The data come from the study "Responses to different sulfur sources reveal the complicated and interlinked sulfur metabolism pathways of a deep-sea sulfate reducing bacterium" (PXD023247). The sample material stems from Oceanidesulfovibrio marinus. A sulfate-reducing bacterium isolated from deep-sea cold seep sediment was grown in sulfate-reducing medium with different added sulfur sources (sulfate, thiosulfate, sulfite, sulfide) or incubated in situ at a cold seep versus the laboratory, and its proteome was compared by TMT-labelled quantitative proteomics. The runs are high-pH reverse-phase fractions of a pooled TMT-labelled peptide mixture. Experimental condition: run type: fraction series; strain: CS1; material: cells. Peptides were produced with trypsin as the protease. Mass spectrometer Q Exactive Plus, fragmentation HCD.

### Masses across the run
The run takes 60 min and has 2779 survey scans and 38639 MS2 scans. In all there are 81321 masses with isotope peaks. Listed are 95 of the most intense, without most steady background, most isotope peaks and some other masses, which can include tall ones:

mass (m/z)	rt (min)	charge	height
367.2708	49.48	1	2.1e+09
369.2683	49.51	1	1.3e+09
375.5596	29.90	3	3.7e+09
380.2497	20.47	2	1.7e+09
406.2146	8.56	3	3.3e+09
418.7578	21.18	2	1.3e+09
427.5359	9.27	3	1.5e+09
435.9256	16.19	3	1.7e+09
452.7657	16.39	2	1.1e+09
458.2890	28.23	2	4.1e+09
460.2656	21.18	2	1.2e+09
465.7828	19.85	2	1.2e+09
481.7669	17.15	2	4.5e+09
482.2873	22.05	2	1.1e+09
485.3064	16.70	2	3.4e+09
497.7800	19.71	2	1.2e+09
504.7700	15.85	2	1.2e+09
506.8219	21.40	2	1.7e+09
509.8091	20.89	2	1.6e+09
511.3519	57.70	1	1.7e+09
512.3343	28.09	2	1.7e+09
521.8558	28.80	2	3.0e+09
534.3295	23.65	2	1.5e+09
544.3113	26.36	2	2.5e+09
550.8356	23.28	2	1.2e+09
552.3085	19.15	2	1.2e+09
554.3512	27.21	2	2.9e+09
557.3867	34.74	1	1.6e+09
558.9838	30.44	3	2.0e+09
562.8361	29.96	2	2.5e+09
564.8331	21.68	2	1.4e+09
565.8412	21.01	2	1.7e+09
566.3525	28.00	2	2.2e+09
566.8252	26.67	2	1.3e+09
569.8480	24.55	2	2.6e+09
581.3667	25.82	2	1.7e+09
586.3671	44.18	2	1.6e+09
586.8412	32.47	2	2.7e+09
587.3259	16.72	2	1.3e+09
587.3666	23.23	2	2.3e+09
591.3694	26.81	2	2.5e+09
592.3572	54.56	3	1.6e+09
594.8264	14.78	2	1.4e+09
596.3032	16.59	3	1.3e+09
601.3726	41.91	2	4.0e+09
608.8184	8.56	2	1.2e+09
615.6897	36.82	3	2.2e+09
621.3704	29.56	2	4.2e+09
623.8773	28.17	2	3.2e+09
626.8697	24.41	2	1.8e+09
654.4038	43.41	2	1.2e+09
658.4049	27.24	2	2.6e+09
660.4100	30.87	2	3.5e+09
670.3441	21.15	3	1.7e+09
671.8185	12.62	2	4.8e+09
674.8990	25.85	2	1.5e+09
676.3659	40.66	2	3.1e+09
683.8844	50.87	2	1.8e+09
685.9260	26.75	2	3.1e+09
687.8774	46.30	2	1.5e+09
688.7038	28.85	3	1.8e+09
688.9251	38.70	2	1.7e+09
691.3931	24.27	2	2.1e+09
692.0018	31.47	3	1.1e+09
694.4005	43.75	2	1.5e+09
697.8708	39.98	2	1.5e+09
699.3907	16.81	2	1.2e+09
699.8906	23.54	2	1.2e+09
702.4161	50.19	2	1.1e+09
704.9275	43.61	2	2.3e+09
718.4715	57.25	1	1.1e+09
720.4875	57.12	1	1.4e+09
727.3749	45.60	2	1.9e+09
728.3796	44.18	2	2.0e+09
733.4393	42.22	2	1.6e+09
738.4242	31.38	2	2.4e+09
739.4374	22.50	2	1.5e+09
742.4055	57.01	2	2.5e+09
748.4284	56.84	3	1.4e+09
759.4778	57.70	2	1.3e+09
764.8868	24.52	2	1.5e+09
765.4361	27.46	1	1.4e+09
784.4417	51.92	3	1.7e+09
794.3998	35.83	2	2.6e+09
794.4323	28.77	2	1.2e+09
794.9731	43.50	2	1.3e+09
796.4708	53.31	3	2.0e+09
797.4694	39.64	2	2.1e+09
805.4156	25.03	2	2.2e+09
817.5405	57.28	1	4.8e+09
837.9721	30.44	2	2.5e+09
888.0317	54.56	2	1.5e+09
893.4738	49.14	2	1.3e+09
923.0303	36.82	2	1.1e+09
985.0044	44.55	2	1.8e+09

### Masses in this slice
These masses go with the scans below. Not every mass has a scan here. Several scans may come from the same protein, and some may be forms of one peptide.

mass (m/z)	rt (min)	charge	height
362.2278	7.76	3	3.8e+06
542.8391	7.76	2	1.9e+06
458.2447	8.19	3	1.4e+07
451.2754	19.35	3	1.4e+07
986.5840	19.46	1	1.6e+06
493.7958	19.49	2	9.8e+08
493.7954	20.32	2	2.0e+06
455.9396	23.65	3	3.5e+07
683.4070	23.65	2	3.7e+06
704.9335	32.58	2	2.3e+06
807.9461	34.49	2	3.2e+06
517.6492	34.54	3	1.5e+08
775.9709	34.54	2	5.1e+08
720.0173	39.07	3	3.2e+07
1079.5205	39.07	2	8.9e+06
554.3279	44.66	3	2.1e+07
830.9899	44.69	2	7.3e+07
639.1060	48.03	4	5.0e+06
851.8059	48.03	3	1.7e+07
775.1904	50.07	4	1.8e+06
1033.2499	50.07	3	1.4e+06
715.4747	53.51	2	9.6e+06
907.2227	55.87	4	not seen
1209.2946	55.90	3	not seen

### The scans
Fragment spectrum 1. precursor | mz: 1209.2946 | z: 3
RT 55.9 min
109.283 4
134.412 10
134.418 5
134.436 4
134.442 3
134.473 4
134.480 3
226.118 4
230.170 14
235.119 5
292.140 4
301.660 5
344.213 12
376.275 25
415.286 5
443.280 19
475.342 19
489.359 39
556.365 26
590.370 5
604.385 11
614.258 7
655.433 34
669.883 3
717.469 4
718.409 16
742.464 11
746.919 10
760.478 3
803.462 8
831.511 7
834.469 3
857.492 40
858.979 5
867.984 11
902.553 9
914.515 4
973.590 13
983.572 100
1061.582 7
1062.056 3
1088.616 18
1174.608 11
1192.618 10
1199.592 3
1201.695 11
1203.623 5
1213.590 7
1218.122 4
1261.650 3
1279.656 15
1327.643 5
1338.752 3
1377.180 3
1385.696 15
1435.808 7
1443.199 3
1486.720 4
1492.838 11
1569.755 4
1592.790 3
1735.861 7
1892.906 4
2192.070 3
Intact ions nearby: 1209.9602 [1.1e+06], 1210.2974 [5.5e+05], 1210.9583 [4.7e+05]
Possible identities:
#1 (tmt)-NVLVSNGFMSPQC(cam)LDELGPHIDAANIDLK(tmt) - 99%
Source protein: AmmeMemoRadiSam system radical SAM enzyme (amrS, A0A6P1ZC42)
Fragment matches: 376.275 = y1, 489.359 = y2, 604.385 = y3, 717.469 = y4, 831.511 = y5, 902.553 = y6, 973.590 = y7, 1088.616 = y8, 1201.695 = y9, 1338.752 = y10, 669.883 = y10++, 1435.808 = y11, 718.409 = y11++, 1492.838 = y12, 746.919 = y12++, 803.462 = y13++, 867.984 = y14++, 1062.056 = y17++, 1174.608 = y19++, 1218.122 = y20++, 1385.696 = y23++, 344.213 = b1, 443.280 = b2, 556.365 = b3, 655.433 = b4, 742.464 = b5, 858.979 = y14-H2O++, 1377.180 = y23-NH3++, 1261.650 = b10-NH3, 415.286 = a2, 1203.623 = p-NH3+++, 226.118 = internal-PQ, 235.119 = internal-PH, 292.140 = internal-GPH, 614.258 = internal-PQC(cam)LD, 230.170 = whole tag

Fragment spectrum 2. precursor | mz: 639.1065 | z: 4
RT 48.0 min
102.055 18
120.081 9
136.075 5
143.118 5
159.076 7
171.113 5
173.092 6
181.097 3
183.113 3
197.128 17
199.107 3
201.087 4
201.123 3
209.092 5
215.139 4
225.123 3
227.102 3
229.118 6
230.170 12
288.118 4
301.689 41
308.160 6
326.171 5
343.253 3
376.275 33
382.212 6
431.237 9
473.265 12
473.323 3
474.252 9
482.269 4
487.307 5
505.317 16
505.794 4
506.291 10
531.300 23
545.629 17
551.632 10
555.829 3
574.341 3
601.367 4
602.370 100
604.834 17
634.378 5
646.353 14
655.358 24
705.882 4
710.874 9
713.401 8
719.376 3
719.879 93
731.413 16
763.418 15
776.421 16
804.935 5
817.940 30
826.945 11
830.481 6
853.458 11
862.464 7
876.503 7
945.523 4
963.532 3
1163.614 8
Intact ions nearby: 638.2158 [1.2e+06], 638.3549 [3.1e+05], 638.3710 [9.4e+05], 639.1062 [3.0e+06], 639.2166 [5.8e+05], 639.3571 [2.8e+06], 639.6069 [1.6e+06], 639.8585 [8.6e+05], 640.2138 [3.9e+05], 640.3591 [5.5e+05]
Possible identities:
#1 (tmt)-RFQTLADFTEITAVEPEK(tmt) - 99%
Source protein: Large ribosomal subunit protein uL2 (rplB, A0A6P1ZCN1)
Fragment matches: 376.275 = y1, 505.317 = y2, 602.370 = y3, 301.689 = y3++, 731.413 = y4, 830.481 = y5, 531.300 = b7++, 604.834 = b8++, 655.358 = b9++, 719.879 = b10++, 776.421 = b11++, 826.945 = b12++, 862.464 = b13++, 487.307 = y2-H2O, 713.401 = y4-H2O, 646.353 = b9-H2O++, 710.874 = b10-H2O++, 817.940 = b12-H2O++, 853.458 = b13-H2O++, 143.118 = internal-AV-CO, 171.113 = internal-AV, 173.092 = internal-TA, 197.128 = internal-TL-H2O, 199.107 = internal-EP-CO, 201.123 = internal-VE-CO, 209.092 = internal-EP-H2O, 215.139 = internal-TL, 227.102 = internal-EP, 229.118 = internal-VE, 308.160 = internal-VEP-H2O, 326.171 = internal-VEP, 102.055 = immonium E, 120.081 = immonium F, 230.170 = whole tag

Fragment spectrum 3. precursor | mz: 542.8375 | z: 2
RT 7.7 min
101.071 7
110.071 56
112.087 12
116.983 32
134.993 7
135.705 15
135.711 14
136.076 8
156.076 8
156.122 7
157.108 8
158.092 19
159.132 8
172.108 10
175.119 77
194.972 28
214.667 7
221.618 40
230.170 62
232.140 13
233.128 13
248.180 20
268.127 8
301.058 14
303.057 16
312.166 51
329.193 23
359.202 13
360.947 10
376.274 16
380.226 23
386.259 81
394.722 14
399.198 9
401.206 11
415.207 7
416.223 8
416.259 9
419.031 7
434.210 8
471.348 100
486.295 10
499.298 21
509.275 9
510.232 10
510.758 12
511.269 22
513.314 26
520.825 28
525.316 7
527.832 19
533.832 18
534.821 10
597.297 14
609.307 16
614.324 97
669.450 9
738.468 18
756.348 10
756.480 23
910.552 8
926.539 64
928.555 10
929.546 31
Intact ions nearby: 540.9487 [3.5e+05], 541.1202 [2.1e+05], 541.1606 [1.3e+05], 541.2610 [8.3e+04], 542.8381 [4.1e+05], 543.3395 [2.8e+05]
Possible identities:
#1 LK(tmt)PTSPGR - 99%
Source protein: Large ribosomal subunit protein uL2 (rplB, A0A6P1ZCN1)
Fragment matches: 175.119 = y1, 232.140 = y2, 329.193 = y3, 416.223 = y4, 614.324 = y6, 486.295 = y7++, 471.348 = b2, 669.450 = b4, 756.480 = b5, 910.552 = b7, 157.108 = y1-H2O, 158.092 = y1-NH3, 312.166 = y3-NH3, 399.198 = y4-NH3, 597.297 = y6-NH3, 738.468 = b5-H2O, 533.832 = p-H2O++, 112.087 = immonium R-NH3, 230.170 = whole tag

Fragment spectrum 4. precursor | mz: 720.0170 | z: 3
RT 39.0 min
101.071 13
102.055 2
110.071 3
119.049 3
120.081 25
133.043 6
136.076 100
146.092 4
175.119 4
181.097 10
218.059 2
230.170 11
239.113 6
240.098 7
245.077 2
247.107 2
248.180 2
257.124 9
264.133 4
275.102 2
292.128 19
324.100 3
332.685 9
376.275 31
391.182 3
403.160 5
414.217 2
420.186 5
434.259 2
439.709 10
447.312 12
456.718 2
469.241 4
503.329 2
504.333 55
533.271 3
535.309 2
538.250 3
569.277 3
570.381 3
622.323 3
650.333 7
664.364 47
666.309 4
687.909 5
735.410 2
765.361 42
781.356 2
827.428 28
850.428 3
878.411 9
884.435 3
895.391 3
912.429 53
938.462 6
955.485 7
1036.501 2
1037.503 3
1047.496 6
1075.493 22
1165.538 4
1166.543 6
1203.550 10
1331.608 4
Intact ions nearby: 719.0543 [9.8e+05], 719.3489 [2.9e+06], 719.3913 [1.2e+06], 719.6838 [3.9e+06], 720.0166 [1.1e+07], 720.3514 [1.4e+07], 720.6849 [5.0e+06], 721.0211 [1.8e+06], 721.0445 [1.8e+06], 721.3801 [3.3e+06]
Possible identities:
#1 (tmt)-GFTDDFYQQYC(cam)GAK(tmt) - 99%
Source protein: AmmeMemoRadiSam system radical SAM enzyme (amrS, A0A6P1ZC42)
Fragment matches: 376.275 = y1, 447.312 = y2, 504.333 = y3, 664.364 = y4, 332.685 = y4++, 827.428 = y5, 414.217 = y5++, 955.485 = y6, 434.259 = b2, 535.309 = b3, 650.333 = b4, 765.361 = b5, 912.429 = b6, 1075.493 = b7, 1203.550 = b8, 1331.608 = b9, 938.462 = y6-NH3, 884.435 = a6, 1047.496 = a7, 218.059 = internal-C(cam)G, 257.124 = internal-QQ, 264.133 = internal-YQ-CO, 292.128 = internal-YQ, 324.100 = internal-YC(cam), 420.186 = internal-YQQ, 101.071 = immonium Q, 120.081 = immonium F, 133.043 = immonium C(cam), 136.076 = immonium Y, 230.170 = whole tag
Apparently also in the isolation window: (tmt)-MFNLDADEIPPDAHADR (3+, m/z 719.35): 175.119 = y1, 569.277 = y5, 622.323 = b3, 735.410 = b4, 781.356 = y7, 850.428 = b5, 878.411 = y8, 1036.501 = b7, 1165.538 = b8

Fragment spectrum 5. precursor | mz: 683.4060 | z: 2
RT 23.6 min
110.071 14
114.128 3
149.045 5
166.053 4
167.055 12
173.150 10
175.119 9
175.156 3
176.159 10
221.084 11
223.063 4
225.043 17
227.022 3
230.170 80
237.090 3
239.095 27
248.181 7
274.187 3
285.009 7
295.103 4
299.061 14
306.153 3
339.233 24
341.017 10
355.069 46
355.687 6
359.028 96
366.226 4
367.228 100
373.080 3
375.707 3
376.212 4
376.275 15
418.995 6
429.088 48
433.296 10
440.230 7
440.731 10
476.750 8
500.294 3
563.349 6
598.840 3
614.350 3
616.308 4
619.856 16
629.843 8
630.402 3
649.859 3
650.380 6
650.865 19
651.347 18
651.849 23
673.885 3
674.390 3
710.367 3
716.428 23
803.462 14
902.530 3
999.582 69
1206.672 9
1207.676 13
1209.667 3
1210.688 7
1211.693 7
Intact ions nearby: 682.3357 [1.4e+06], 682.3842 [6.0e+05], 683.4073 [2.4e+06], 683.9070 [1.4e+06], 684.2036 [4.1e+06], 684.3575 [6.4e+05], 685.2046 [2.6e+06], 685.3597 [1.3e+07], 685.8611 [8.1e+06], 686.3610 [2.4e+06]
Possible identities:
#1 (tmt)-HPVSPWGK(tmt) - 99%
Source protein: Large ribosomal subunit protein uL2 (rplB, A0A6P1ZCN1)
Fragment matches: 376.275 = y1, 433.296 = y2, 716.428 = y4, 803.462 = y5, 902.530 = y6, 999.582 = y7, 500.294 = y7++, 367.228 = b1, 563.349 = b3, 650.380 = b4, 339.233 = a1, 110.071 = immonium H, 230.170 = whole tag

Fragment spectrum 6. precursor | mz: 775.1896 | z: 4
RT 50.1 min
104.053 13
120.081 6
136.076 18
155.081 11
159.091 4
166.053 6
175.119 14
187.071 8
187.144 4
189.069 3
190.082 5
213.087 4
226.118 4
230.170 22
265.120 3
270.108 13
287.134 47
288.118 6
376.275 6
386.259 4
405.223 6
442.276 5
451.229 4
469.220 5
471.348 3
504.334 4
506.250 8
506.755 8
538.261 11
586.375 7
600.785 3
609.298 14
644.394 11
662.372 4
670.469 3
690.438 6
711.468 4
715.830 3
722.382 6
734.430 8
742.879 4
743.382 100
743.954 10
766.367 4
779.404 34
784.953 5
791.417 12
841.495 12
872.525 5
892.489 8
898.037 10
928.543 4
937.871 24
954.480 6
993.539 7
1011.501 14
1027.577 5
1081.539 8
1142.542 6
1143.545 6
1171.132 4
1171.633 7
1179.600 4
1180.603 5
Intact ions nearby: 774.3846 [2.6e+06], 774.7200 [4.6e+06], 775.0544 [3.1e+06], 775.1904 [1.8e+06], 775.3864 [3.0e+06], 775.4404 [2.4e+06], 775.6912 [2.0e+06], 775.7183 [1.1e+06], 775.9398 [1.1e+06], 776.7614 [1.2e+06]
Possible identities:
#1 (tmt)-YILAPVGVRPGDTLLSGDTADIK(tmt)PGN - 90%
Source protein: Large ribosomal subunit protein uL2 (rplB, A0A6P1ZCN1)
Fragment matches: 190.082 = y2, 287.134 = y3, 644.394 = y4, 690.438 = b4, 734.430 = b12++, 784.953 = b13++, 841.495 = b14++, 898.037 = b15++, 1027.577 = b18++, 1171.132 = b21++, 937.871 = b23+++, 270.108 = y3-NH3, 288.118 = internal-DTA, 586.375 = internal-DIK(tmt), 136.076 = immonium Y, 230.170 = whole tag, 1171.633 = b21++ 13C

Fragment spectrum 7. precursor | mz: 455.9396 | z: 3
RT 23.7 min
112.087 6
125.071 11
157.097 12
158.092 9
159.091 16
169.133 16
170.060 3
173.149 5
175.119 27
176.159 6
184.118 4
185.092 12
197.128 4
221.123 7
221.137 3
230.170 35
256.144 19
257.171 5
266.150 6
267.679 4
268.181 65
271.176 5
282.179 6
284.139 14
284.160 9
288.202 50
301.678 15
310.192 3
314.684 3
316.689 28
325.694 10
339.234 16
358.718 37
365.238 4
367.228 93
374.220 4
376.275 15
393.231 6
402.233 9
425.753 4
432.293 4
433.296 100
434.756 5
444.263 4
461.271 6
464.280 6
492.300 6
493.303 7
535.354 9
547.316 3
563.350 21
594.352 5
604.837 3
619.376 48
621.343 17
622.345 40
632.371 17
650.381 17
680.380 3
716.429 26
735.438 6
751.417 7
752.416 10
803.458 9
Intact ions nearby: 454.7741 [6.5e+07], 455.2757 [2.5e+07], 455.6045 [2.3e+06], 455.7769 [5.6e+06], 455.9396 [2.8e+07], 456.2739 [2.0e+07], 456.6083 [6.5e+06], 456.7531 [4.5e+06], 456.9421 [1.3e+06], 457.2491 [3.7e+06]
Same neutral mass as scan 5, in a different charge state and at about the same time. Shared peaks include that scan's b1, b3, b4, y1, y2, y4 and y5.
Possible identities:
#1 (tmt)-HPVSPWGK(tmt) - 99%
Source protein: Large ribosomal subunit protein uL2 (rplB, A0A6P1ZCN1)
Fragment matches: 376.275 = y1, 433.296 = y2, 619.376 = y3, 310.192 = y3++, 716.429 = y4, 358.718 = y4++, 803.458 = y5, 402.233 = y5++, 367.228 = b1, 184.118 = b1++, 464.280 = b2, 563.350 = b3, 282.179 = b3++, 650.381 = b4, 325.694 = b4++, 374.220 = b5++, 301.678 = y3-NH3++, 393.231 = y5-H2O++, 632.371 = b4-H2O, 316.689 = b4-H2O++, 339.234 = a1, 535.354 = a3, 157.097 = internal-SP-CO, 169.133 = internal-PV-CO, 185.092 = internal-SP, 197.128 = internal-PV, 256.144 = internal-PW-CO, 266.150 = internal-PVS-H2O, 284.139 = internal-PW, 284.160 = internal-PVS, 159.091 = immonium W, 230.170 = whole tag

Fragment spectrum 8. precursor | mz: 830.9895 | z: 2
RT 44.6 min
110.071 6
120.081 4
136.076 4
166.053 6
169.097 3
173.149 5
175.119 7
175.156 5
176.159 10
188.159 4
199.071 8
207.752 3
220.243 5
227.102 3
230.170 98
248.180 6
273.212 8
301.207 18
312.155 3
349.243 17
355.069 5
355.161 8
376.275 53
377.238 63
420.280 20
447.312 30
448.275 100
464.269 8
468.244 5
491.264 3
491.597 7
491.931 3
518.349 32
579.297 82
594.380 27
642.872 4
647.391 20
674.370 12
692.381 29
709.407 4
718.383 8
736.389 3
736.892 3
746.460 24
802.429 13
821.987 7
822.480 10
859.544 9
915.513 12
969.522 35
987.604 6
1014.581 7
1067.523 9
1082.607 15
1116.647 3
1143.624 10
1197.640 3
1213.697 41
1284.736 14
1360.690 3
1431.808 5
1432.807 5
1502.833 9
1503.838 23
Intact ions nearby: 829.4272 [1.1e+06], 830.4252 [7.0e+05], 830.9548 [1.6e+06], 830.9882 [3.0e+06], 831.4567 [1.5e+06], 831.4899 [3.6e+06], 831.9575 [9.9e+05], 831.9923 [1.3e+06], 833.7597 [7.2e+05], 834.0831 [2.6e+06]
Possible identities:
#1 (tmt)-FAPEQIVEAAK(tmt) - 99%
Source protein: AmmeMemoRadiSam system radical SAM enzyme (amrS, A0A6P1ZC42)
Fragment matches: 376.275 = y1, 447.312 = y2, 518.349 = y3, 647.391 = y4, 746.460 = y5, 859.544 = y6, 987.604 = y7, 1116.647 = y8, 1213.697 = y9, 1284.736 = y10, 642.872 = y10++, 377.238 = b1, 448.275 = b2, 674.370 = b4, 802.429 = b5, 915.513 = b6, 1014.581 = b7, 1143.624 = b8, 1197.640 = b9-NH3, 349.243 = a1, 420.280 = a2, 821.987 = p-H2O++, 822.480 = p-NH3++, 169.097 = internal-AP, 227.102 = internal-PE, 355.161 = internal-PEQ, 468.244 = internal-PEQI, 120.081 = immonium F, 230.170 = whole tag

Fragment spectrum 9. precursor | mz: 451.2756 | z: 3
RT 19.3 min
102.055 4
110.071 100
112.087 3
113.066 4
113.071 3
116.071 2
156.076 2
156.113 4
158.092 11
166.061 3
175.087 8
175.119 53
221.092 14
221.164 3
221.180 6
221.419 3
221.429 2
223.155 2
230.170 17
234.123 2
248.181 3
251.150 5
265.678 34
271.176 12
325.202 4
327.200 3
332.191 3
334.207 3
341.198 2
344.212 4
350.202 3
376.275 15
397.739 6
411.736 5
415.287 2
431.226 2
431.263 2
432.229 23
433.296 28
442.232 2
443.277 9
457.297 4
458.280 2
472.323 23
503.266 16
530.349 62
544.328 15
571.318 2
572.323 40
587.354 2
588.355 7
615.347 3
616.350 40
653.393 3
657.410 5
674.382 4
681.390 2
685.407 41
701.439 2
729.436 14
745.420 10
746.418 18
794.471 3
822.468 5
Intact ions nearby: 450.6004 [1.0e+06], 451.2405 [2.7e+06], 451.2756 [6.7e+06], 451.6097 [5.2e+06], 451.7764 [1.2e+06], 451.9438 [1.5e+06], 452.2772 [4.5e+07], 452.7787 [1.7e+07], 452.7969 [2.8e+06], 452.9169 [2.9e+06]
Possible identities:
#1 (tmt)-NVELHPGK(tmt) - 99%
Source protein: Large ribosomal subunit protein uL2 (rplB, A0A6P1ZCN1)
Fragment matches: 376.275 = y1, 433.296 = y2, 530.349 = y3, 265.678 = y3++, 334.207 = y4++, 344.212 = b1, 443.277 = b2, 572.323 = b3, 685.407 = b4, 822.468 = b5, 411.736 = b5++, 415.287 = a2, 544.328 = a3, 657.410 = a4, 794.471 = a5, 223.155 = internal-LH-CO, 251.150 = internal-LH, 102.055 = immonium E, 110.071 = immonium H, 230.170 = whole tag

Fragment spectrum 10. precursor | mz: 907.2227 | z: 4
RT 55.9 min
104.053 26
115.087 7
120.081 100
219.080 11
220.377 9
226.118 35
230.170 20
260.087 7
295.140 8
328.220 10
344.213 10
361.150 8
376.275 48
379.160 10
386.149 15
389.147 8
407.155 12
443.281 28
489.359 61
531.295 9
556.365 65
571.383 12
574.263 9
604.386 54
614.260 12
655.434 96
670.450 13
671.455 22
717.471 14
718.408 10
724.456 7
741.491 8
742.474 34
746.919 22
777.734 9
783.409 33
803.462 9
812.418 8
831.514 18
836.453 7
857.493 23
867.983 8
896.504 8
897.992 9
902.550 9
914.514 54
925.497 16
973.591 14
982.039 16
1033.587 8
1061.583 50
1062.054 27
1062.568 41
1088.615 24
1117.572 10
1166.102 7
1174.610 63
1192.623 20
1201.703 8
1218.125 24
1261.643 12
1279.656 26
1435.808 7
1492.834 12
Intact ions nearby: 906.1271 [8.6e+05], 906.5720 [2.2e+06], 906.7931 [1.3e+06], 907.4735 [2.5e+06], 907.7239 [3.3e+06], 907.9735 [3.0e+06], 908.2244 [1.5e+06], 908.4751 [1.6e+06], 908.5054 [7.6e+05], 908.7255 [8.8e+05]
The same neutral mass as scan 1, in a different charge state and at about the same time. Recurring here: scan 1's y11++, y12, y12++, y13++, y14++, y17++, y19++ and y20++.
Possible identities:
#1 (tmt)-NVLVSNGFMSPQC(cam)LDELGPHIDAANIDLK(tmt) - 99%
Source protein: AmmeMemoRadiSam system radical SAM enzyme (amrS, A0A6P1ZC42)
Fragment matches: 376.275 = y1, 489.359 = y2, 604.386 = y3, 717.471 = y4, 831.514 = y5, 902.550 = y6, 973.591 = y7, 1088.615 = y8, 1201.703 = y9, 1435.808 = y11, 718.408 = y11++, 1492.834 = y12, 746.919 = y12++, 803.462 = y13++, 867.983 = y14++, 925.497 = y15++, 982.039 = y16++, 1062.054 = y17++, 1174.610 = y19++, 783.409 = y19+++, 1218.125 = y20++, 812.418 = y20+++, 344.213 = b1, 443.281 = b2, 556.365 = b3, 655.434 = b4, 1117.572 = y18-NH3++, 1166.102 = y19-NH3++, 724.456 = b5-H2O, 896.504 = b7-NH3, 1261.643 = b10-NH3, 219.080 = internal-MS, 226.118 = internal-PQ, 386.149 = internal-PQC(cam), 389.147 = internal-C(cam)LD, 614.260 = internal-PQC(cam)LD, 104.053 = immonium M, 120.081 = immonium F, 230.170 = whole tag

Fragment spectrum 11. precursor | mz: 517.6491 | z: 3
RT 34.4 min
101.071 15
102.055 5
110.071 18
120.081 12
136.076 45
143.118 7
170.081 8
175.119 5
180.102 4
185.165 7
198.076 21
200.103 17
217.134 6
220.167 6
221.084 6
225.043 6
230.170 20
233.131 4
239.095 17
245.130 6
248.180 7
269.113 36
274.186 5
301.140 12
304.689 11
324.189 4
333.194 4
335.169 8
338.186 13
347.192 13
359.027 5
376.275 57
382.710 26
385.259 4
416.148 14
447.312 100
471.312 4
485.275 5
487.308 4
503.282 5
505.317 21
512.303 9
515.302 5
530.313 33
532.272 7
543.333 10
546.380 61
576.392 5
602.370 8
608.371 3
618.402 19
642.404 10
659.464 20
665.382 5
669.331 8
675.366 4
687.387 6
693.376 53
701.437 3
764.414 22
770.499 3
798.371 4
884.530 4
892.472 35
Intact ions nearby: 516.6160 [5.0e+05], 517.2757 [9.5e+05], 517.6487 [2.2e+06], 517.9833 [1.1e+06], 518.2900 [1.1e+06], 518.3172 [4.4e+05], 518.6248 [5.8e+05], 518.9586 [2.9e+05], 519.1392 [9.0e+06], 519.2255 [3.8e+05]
Possible identities:
#1 (tmt)-AAGTYAQLVAK(tmt) - 99%
Source protein: Large ribosomal subunit protein uL2 (rplB, A0A6P1ZCN1)
Fragment matches: 376.275 = y1, 447.312 = y2, 546.380 = y3, 659.464 = y4, 530.313 = b4, 693.376 = b5, 764.414 = b6, 892.472 = b7, 770.499 = y5-NH3, 512.303 = b4-H2O, 675.366 = b5-H2O, 665.382 = a5, 200.103 = internal-AQ, 101.071 = immonium Q, 136.076 = immonium Y, 230.170 = whole tag
Apparently also in the isolation window: (tmt)-LEAVLEHEEVR (3+, m/z 518.29): 175.119 = y1, 274.186 = y2, 532.272 = y4, 543.333 = b3, 642.404 = b4, 669.331 = y5, 798.371 = y6, 884.530 = b6

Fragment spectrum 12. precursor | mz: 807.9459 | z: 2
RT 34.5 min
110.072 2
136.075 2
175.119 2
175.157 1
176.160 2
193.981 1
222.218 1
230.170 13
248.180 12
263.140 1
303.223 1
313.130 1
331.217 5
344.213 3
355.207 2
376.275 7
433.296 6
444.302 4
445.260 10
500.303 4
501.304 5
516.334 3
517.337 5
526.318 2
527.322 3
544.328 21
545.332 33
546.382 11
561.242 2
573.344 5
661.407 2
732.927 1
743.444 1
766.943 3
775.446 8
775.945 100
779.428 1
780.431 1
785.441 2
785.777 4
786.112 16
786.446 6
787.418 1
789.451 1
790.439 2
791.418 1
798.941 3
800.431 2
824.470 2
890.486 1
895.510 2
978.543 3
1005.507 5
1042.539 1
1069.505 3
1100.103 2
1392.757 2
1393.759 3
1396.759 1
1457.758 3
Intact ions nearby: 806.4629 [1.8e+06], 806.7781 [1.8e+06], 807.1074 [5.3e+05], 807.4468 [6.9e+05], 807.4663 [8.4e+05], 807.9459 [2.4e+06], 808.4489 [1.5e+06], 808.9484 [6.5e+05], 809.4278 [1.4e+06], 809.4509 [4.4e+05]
Possible identities:
#1 (tmt)-TLEM(ox)AYDIGK(tmt) - 99%
Source protein: AmmeMemoRadiSam system radical SAM enzyme (amrS, A0A6P1ZC42)
Fragment matches: 376.275 = y1, 433.296 = y2, 546.382 = y3, 661.407 = y4, 824.470 = y5, 895.510 = y6, 1042.539 = y7, 331.217 = b1, 444.302 = b2, 573.344 = b3, 791.418 = b5, 1069.505 = b7, 978.543 = y7-CH4SO, 890.486 = b6-CH4SO, 1005.507 = b7-CH4SO, 303.223 = a1, 775.945 = p-CH4SO++, 798.941 = p-H2O++, 136.075 = immonium Y, 230.170 = whole tag

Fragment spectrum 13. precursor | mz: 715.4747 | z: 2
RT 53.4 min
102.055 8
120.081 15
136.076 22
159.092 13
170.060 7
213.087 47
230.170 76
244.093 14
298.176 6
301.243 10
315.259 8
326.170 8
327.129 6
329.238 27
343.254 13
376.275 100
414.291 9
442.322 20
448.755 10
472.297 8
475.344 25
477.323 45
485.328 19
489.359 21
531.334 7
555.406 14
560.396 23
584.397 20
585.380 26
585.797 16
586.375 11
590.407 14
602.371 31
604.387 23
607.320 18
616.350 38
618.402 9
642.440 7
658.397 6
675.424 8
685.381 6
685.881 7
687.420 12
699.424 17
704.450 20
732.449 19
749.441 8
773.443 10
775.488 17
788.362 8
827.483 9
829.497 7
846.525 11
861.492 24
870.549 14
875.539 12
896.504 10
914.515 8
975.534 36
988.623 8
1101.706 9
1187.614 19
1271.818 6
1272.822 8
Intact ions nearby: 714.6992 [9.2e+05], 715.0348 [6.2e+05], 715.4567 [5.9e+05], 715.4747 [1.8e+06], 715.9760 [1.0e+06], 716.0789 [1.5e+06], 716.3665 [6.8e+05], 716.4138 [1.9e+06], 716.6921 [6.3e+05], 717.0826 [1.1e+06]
Possible identities:
#1 (tmt)-VLLSLDAIK(tmt) - 99%
Source protein: FtsX-like permease family protein (E8L03_18220, A0ABX6NM16)
Fragment matches: 376.275 = y1, 489.359 = y2, 560.396 = y3, 675.424 = y4, 875.539 = y6, 988.623 = y7, 1101.706 = y8, 329.238 = b1, 442.322 = b2, 555.406 = b3, 642.440 = b4, 870.549 = b6, 658.397 = y4-NH3, 301.243 = a1, 230.170 = whole tag
Apparently also in the isolation window: (tmt)-ELLFENPDIAANLTK(tmt) (3+, m/z 716.08): 472.297 = b2, 477.323 = y2, 585.380 = b3, 590.407 = y3, 704.450 = y4, 732.449 = b4, 775.488 = y5, 846.525 = y6, 861.492 = b5, 975.534 = b6, 1187.614 = b8

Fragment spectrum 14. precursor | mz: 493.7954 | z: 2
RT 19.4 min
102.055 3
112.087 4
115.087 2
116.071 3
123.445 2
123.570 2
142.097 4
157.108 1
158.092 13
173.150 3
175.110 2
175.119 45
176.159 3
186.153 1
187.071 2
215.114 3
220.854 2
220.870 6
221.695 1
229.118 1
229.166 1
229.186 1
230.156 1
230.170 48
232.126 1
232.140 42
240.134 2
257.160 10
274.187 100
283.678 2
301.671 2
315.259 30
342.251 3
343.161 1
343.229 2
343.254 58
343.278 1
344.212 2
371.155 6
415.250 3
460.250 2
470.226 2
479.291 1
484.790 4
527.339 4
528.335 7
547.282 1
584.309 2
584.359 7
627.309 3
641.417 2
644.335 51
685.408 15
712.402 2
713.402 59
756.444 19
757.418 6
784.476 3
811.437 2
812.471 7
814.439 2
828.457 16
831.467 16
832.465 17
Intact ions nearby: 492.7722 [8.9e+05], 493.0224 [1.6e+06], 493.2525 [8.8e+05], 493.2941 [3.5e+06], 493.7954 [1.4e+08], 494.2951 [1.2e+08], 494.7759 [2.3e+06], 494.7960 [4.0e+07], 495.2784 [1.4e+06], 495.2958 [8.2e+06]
Possible identities:
#1 (tmt)-LPSGEVR - 98%
Source protein: Large ribosomal subunit protein uL2 (rplB, A0A6P1ZCN1)
Fragment matches: 175.119 = y1, 274.187 = y2, 460.250 = y4, 547.282 = y5, 644.335 = y6, 343.254 = b1, 527.339 = b3, 584.359 = b4, 713.402 = b5, 812.471 = b6, 157.108 = y1-H2O, 158.092 = y1-NH3, 257.160 = y2-NH3, 627.309 = y6-NH3, 315.259 = a1, 685.408 = a5, 784.476 = a6, 484.790 = p-H2O++, 187.071 = internal-GE, 229.118 = internal-EV, 371.155 = internal-PSGE, 470.226 = internal-PSGEV, 102.055 = immonium E, 112.087 = immonium R-NH3, 230.170 = whole tag

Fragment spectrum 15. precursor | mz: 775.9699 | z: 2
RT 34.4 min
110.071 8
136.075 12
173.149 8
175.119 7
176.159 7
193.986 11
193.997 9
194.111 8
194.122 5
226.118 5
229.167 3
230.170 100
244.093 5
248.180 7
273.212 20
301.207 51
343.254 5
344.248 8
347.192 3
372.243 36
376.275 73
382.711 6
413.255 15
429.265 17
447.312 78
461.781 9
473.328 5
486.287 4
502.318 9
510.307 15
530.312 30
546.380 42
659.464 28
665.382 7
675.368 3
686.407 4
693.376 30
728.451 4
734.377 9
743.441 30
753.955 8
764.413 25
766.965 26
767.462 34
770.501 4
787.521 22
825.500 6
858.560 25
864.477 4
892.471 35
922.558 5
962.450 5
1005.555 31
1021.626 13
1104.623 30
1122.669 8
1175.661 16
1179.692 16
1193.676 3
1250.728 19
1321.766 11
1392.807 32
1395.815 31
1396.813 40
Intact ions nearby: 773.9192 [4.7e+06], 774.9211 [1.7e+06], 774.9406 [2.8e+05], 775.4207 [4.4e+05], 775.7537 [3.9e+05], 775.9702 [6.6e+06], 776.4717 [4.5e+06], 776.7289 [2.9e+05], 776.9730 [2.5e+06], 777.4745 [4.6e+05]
Same neutral mass as scan 11, in a different charge state and at about the same time. Recurring here: that scan's b4, b5, b6, b7, y1, y2, y3 and y4.
Possible identities:
#1 (tmt)-AAGTYAQLVAK(tmt) - 99%
Source protein: Large ribosomal subunit protein uL2 (rplB, A0A6P1ZCN1)
Fragment matches: 376.275 = y1, 447.312 = y2, 546.380 = y3, 659.464 = y4, 787.521 = y5, 858.560 = y6, 1021.626 = y7, 1122.669 = y8, 1179.692 = y9, 1250.728 = y10, 301.207 = b1, 372.243 = b2, 429.265 = b3, 530.312 = b4, 693.376 = b5, 764.413 = b6, 892.471 = b7, 1005.555 = b8, 1104.623 = b9, 1175.661 = b10, 770.501 = y5-NH3, 675.368 = b5-H2O, 273.212 = a1, 344.248 = a2, 502.318 = a4, 665.382 = a5, 864.477 = a7, 766.965 = p-H2O++, 136.075 = immonium Y, 230.170 = whole tag, 767.462 = p-H2O++ 13C

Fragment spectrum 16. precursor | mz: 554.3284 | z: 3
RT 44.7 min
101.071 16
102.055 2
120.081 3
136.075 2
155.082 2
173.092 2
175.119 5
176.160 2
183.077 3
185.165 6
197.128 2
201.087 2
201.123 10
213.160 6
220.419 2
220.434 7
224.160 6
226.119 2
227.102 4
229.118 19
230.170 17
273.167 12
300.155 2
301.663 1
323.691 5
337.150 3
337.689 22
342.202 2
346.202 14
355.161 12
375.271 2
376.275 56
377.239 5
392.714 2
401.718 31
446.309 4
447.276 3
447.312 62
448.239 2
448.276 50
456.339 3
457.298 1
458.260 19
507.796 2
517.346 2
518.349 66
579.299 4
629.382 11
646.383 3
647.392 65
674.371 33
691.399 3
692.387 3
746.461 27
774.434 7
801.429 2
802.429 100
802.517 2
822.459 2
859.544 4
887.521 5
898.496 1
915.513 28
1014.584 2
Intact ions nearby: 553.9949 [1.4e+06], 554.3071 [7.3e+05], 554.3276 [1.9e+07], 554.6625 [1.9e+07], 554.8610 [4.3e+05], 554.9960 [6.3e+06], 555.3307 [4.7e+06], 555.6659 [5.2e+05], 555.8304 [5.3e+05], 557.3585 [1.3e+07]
The same neutral mass as scan 8, in a different charge state and at about the same time. Recurring here: that scan's b6, b7, y1, y2, y3, y4, y5 and y6.
Possible identities:
#1 (tmt)-FAPEQIVEAAK(tmt) - 99%
Source protein: AmmeMemoRadiSam system radical SAM enzyme (amrS, A0A6P1ZC42)
Fragment matches: 376.275 = y1, 447.312 = y2, 224.160 = y2++, 518.349 = y3, 647.392 = y4, 746.461 = y5, 859.544 = y6, 377.239 = b1, 448.276 = b2, 674.371 = b4, 802.429 = b5, 915.513 = b6, 1014.584 = b7, 629.382 = y4-H2O, 774.434 = a5, 887.521 = a6, 173.092 = internal-EA-CO, 183.077 = internal-EA-H2O, 185.165 = internal-IV-CO, 201.087 = internal-EA, 201.123 = internal-VE-CO, 213.160 = internal-IV, 227.102 = internal-PE, 229.118 = internal-VE, 300.155 = internal-VEA, 337.150 = internal-PEQ-H2O, 342.202 = internal-IVE, 355.161 = internal-PEQ, 101.071 = immonium Q, 102.055 = immonium E, 120.081 = immonium F, 230.170 = whole tag

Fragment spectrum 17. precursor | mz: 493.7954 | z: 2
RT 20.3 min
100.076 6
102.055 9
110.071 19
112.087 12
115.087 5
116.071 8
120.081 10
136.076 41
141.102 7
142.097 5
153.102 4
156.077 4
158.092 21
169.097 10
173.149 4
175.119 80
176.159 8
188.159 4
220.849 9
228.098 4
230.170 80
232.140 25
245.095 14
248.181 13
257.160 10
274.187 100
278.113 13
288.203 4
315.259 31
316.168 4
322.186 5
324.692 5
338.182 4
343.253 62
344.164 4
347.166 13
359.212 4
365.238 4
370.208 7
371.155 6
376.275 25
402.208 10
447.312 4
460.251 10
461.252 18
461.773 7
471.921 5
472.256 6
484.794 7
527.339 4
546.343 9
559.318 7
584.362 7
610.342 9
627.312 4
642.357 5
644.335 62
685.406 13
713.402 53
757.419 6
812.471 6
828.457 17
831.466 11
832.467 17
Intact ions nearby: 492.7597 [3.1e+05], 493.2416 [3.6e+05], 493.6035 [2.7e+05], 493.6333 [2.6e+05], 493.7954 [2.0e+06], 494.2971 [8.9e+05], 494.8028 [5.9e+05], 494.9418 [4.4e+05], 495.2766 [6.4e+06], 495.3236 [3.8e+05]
Same precursor as scan 14. Recurring here: that scan's b3, b4, b5, b6, y1, y2, y4 and y6.
Possible identities:
#1 (tmt)-LPSGEVR - 90%
Source protein: Large ribosomal subunit protein uL2 (rplB, A0A6P1ZCN1)
Fragment matches: 175.119 = y1, 274.187 = y2, 460.251 = y4, 644.335 = y6, 343.253 = b1, 527.339 = b3, 584.362 = b4, 713.402 = b5, 812.471 = b6, 158.092 = y1-NH3, 257.160 = y2-NH3, 627.312 = y6-NH3, 315.259 = a1, 685.406 = a5, 484.794 = p-H2O++, 371.155 = internal-PSGE, 102.055 = immonium E, 112.087 = immonium R-NH3, 230.170 = whole tag

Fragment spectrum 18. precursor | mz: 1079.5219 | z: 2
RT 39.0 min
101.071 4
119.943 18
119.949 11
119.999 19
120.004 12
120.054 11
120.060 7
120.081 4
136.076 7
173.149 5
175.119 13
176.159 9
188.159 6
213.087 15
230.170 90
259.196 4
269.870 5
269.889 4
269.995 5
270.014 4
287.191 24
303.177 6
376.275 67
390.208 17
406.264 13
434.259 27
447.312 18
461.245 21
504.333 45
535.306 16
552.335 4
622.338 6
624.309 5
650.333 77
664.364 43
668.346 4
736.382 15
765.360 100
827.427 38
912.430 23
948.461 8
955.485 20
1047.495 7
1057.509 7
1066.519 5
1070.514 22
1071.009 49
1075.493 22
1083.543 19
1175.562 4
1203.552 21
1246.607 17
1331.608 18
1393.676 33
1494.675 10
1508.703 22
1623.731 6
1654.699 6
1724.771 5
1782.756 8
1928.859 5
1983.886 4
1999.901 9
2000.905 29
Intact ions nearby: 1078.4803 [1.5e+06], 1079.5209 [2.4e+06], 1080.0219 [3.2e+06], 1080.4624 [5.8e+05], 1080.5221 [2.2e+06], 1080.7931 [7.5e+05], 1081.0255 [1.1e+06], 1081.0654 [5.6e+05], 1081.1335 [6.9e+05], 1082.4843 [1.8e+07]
Same neutral mass as scan 4, in a different charge state and at about the same time. Shared peaks include that scan's b8, b9, y1, y2, y3, y4, y5 and y6.
Possible identities:
#1 (tmt)-GFTDDFYQQYC(cam)GAK(tmt) - 99%
Source protein: AmmeMemoRadiSam system radical SAM enzyme (amrS, A0A6P1ZC42)
Fragment matches: 376.275 = y1, 447.312 = y2, 504.333 = y3, 664.364 = y4, 827.427 = y5, 955.485 = y6, 1083.543 = y7, 1246.607 = y8, 1393.676 = y9, 1508.703 = y10, 1623.731 = y11, 1724.771 = y12, 287.191 = b1, 434.259 = b2, 535.306 = b3, 650.333 = b4, 765.360 = b5, 912.430 = b6, 1075.493 = b7, 1203.552 = b8, 1331.608 = b9, 1494.675 = b10, 1654.699 = b11, 1782.756 = b13, 1066.519 = y7-NH3, 259.196 = a1, 406.264 = a2, 622.338 = a4, 1047.495 = a7, 1175.562 = a8, 1070.514 = p-H2O++, 1071.009 = p-NH3++, 101.071 = immonium Q, 120.081 = immonium F, 136.076 = immonium Y, 230.170 = whole tag

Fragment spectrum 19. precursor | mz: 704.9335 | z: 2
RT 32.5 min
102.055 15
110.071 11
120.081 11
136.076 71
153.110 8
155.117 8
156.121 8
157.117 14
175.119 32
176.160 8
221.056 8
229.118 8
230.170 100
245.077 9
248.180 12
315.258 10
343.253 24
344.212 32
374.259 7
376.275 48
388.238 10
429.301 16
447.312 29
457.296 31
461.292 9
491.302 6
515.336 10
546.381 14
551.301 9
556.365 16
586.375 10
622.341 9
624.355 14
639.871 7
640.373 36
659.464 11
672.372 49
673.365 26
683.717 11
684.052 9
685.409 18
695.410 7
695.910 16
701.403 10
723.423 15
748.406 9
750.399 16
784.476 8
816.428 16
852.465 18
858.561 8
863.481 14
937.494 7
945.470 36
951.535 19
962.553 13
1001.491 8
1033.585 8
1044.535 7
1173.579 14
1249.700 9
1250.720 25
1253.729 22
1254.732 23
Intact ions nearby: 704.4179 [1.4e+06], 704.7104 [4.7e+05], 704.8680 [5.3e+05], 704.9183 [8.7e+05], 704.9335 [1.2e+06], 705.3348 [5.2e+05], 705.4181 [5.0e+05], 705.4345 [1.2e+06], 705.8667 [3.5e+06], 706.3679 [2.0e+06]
Relative to scan 15, this peptide measures about 142.07 Da lighter. Recurring here: that scan's y1, y2, y3, y4 and y6. Moved by the same mass: that scan's b4 to 388.238 (b2 here), b5 to 551.301 (b3 here), b6 to 622.341 (b4 here), b7 to 750.399 (b5 here), b8 to 863.481 (b6 here).
Possible identities:
#1 (tmt)-GTYAQLVAK(tmt) - 99%
Source protein: Large ribosomal subunit protein uL2 (rplB, A0A6P1ZCN1)
Fragment matches: 376.275 = y1, 447.312 = y2, 546.381 = y3, 659.464 = y4, 858.561 = y6, 388.238 = b2, 551.301 = b3, 622.341 = b4, 750.399 = b5, 863.481 = b6, 962.553 = b7, 1033.585 = b8, 429.301 = y2-H2O, 136.076 = immonium Y, 230.170 = whole tag

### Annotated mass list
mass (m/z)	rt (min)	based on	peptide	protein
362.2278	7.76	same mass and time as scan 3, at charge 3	LK(tmt)PTSPGR	rplB
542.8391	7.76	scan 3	LK(tmt)PTSPGR	rplB
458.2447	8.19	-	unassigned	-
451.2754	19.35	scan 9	(tmt)-NVELHPGK(tmt)	rplB
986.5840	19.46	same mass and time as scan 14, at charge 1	(tmt)-LPSGEVR	rplB
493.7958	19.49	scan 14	(tmt)-LPSGEVR	rplB
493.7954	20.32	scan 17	(tmt)-LPSGEVR	rplB
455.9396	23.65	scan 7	(tmt)-HPVSPWGK(tmt)	rplB
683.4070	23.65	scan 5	(tmt)-HPVSPWGK(tmt)	rplB
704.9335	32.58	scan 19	(tmt)-GTYAQLVAK(tmt)	rplB
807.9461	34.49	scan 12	(tmt)-TLEM(ox)AYDIGK(tmt)	amrS
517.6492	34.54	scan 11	(tmt)-AAGTYAQLVAK(tmt)	rplB
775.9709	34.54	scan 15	(tmt)-AAGTYAQLVAK(tmt)	rplB
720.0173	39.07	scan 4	(tmt)-GFTDDFYQQYC(cam)GAK(tmt)	amrS
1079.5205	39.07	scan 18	(tmt)-GFTDDFYQQYC(cam)GAK(tmt)	amrS
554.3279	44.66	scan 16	(tmt)-FAPEQIVEAAK(tmt)	amrS
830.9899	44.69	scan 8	(tmt)-FAPEQIVEAAK(tmt)	amrS
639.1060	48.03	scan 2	(tmt)-RFQTLADFTEITAVEPEK(tmt)	rplB
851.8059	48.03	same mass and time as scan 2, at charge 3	(tmt)-RFQTLADFTEITAVEPEK(tmt)	rplB
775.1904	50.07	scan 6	(tmt)-YILAPVGVRPGDTLLSGDTADIK(tmt)PGN	rplB
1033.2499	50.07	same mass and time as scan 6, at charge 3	(tmt)-YILAPVGVRPGDTLLSGDTADIK(tmt)PGN	rplB
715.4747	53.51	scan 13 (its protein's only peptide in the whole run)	(tmt)-VLLSLDAIK(tmt)	FtsX-like permease family protein (A0ABX6NM16) (rests on one peptide)
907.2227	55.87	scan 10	(tmt)-NVLVSNGFMSPQC(cam)LDELGPHIDAANIDLK(tmt)	amrS
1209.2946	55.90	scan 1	(tmt)-NVLVSNGFMSPQC(cam)LDELGPHIDAANIDLK(tmt)	amrS

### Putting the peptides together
- Scans 1, 4, 8, 10, 12, 16 and 18: 4 peptides of AmmeMemoRadiSam system radical SAM enzyme (amrS, A0A6P1ZC42). These scans cover residues 109-119, 154-196 and 269-278 of its 344 residues.
- Scans 2, 3, 5, 6, 7, 9, 11, 14, 15, 17 and 19: 8 peptides of Large ribosomal subunit protein uL2 (rplB, A0A6P1ZCN1). These scans cover residues 6-31, 103-128, 143-150, 157-167, 176-182 and 244-251 of its 276 residues.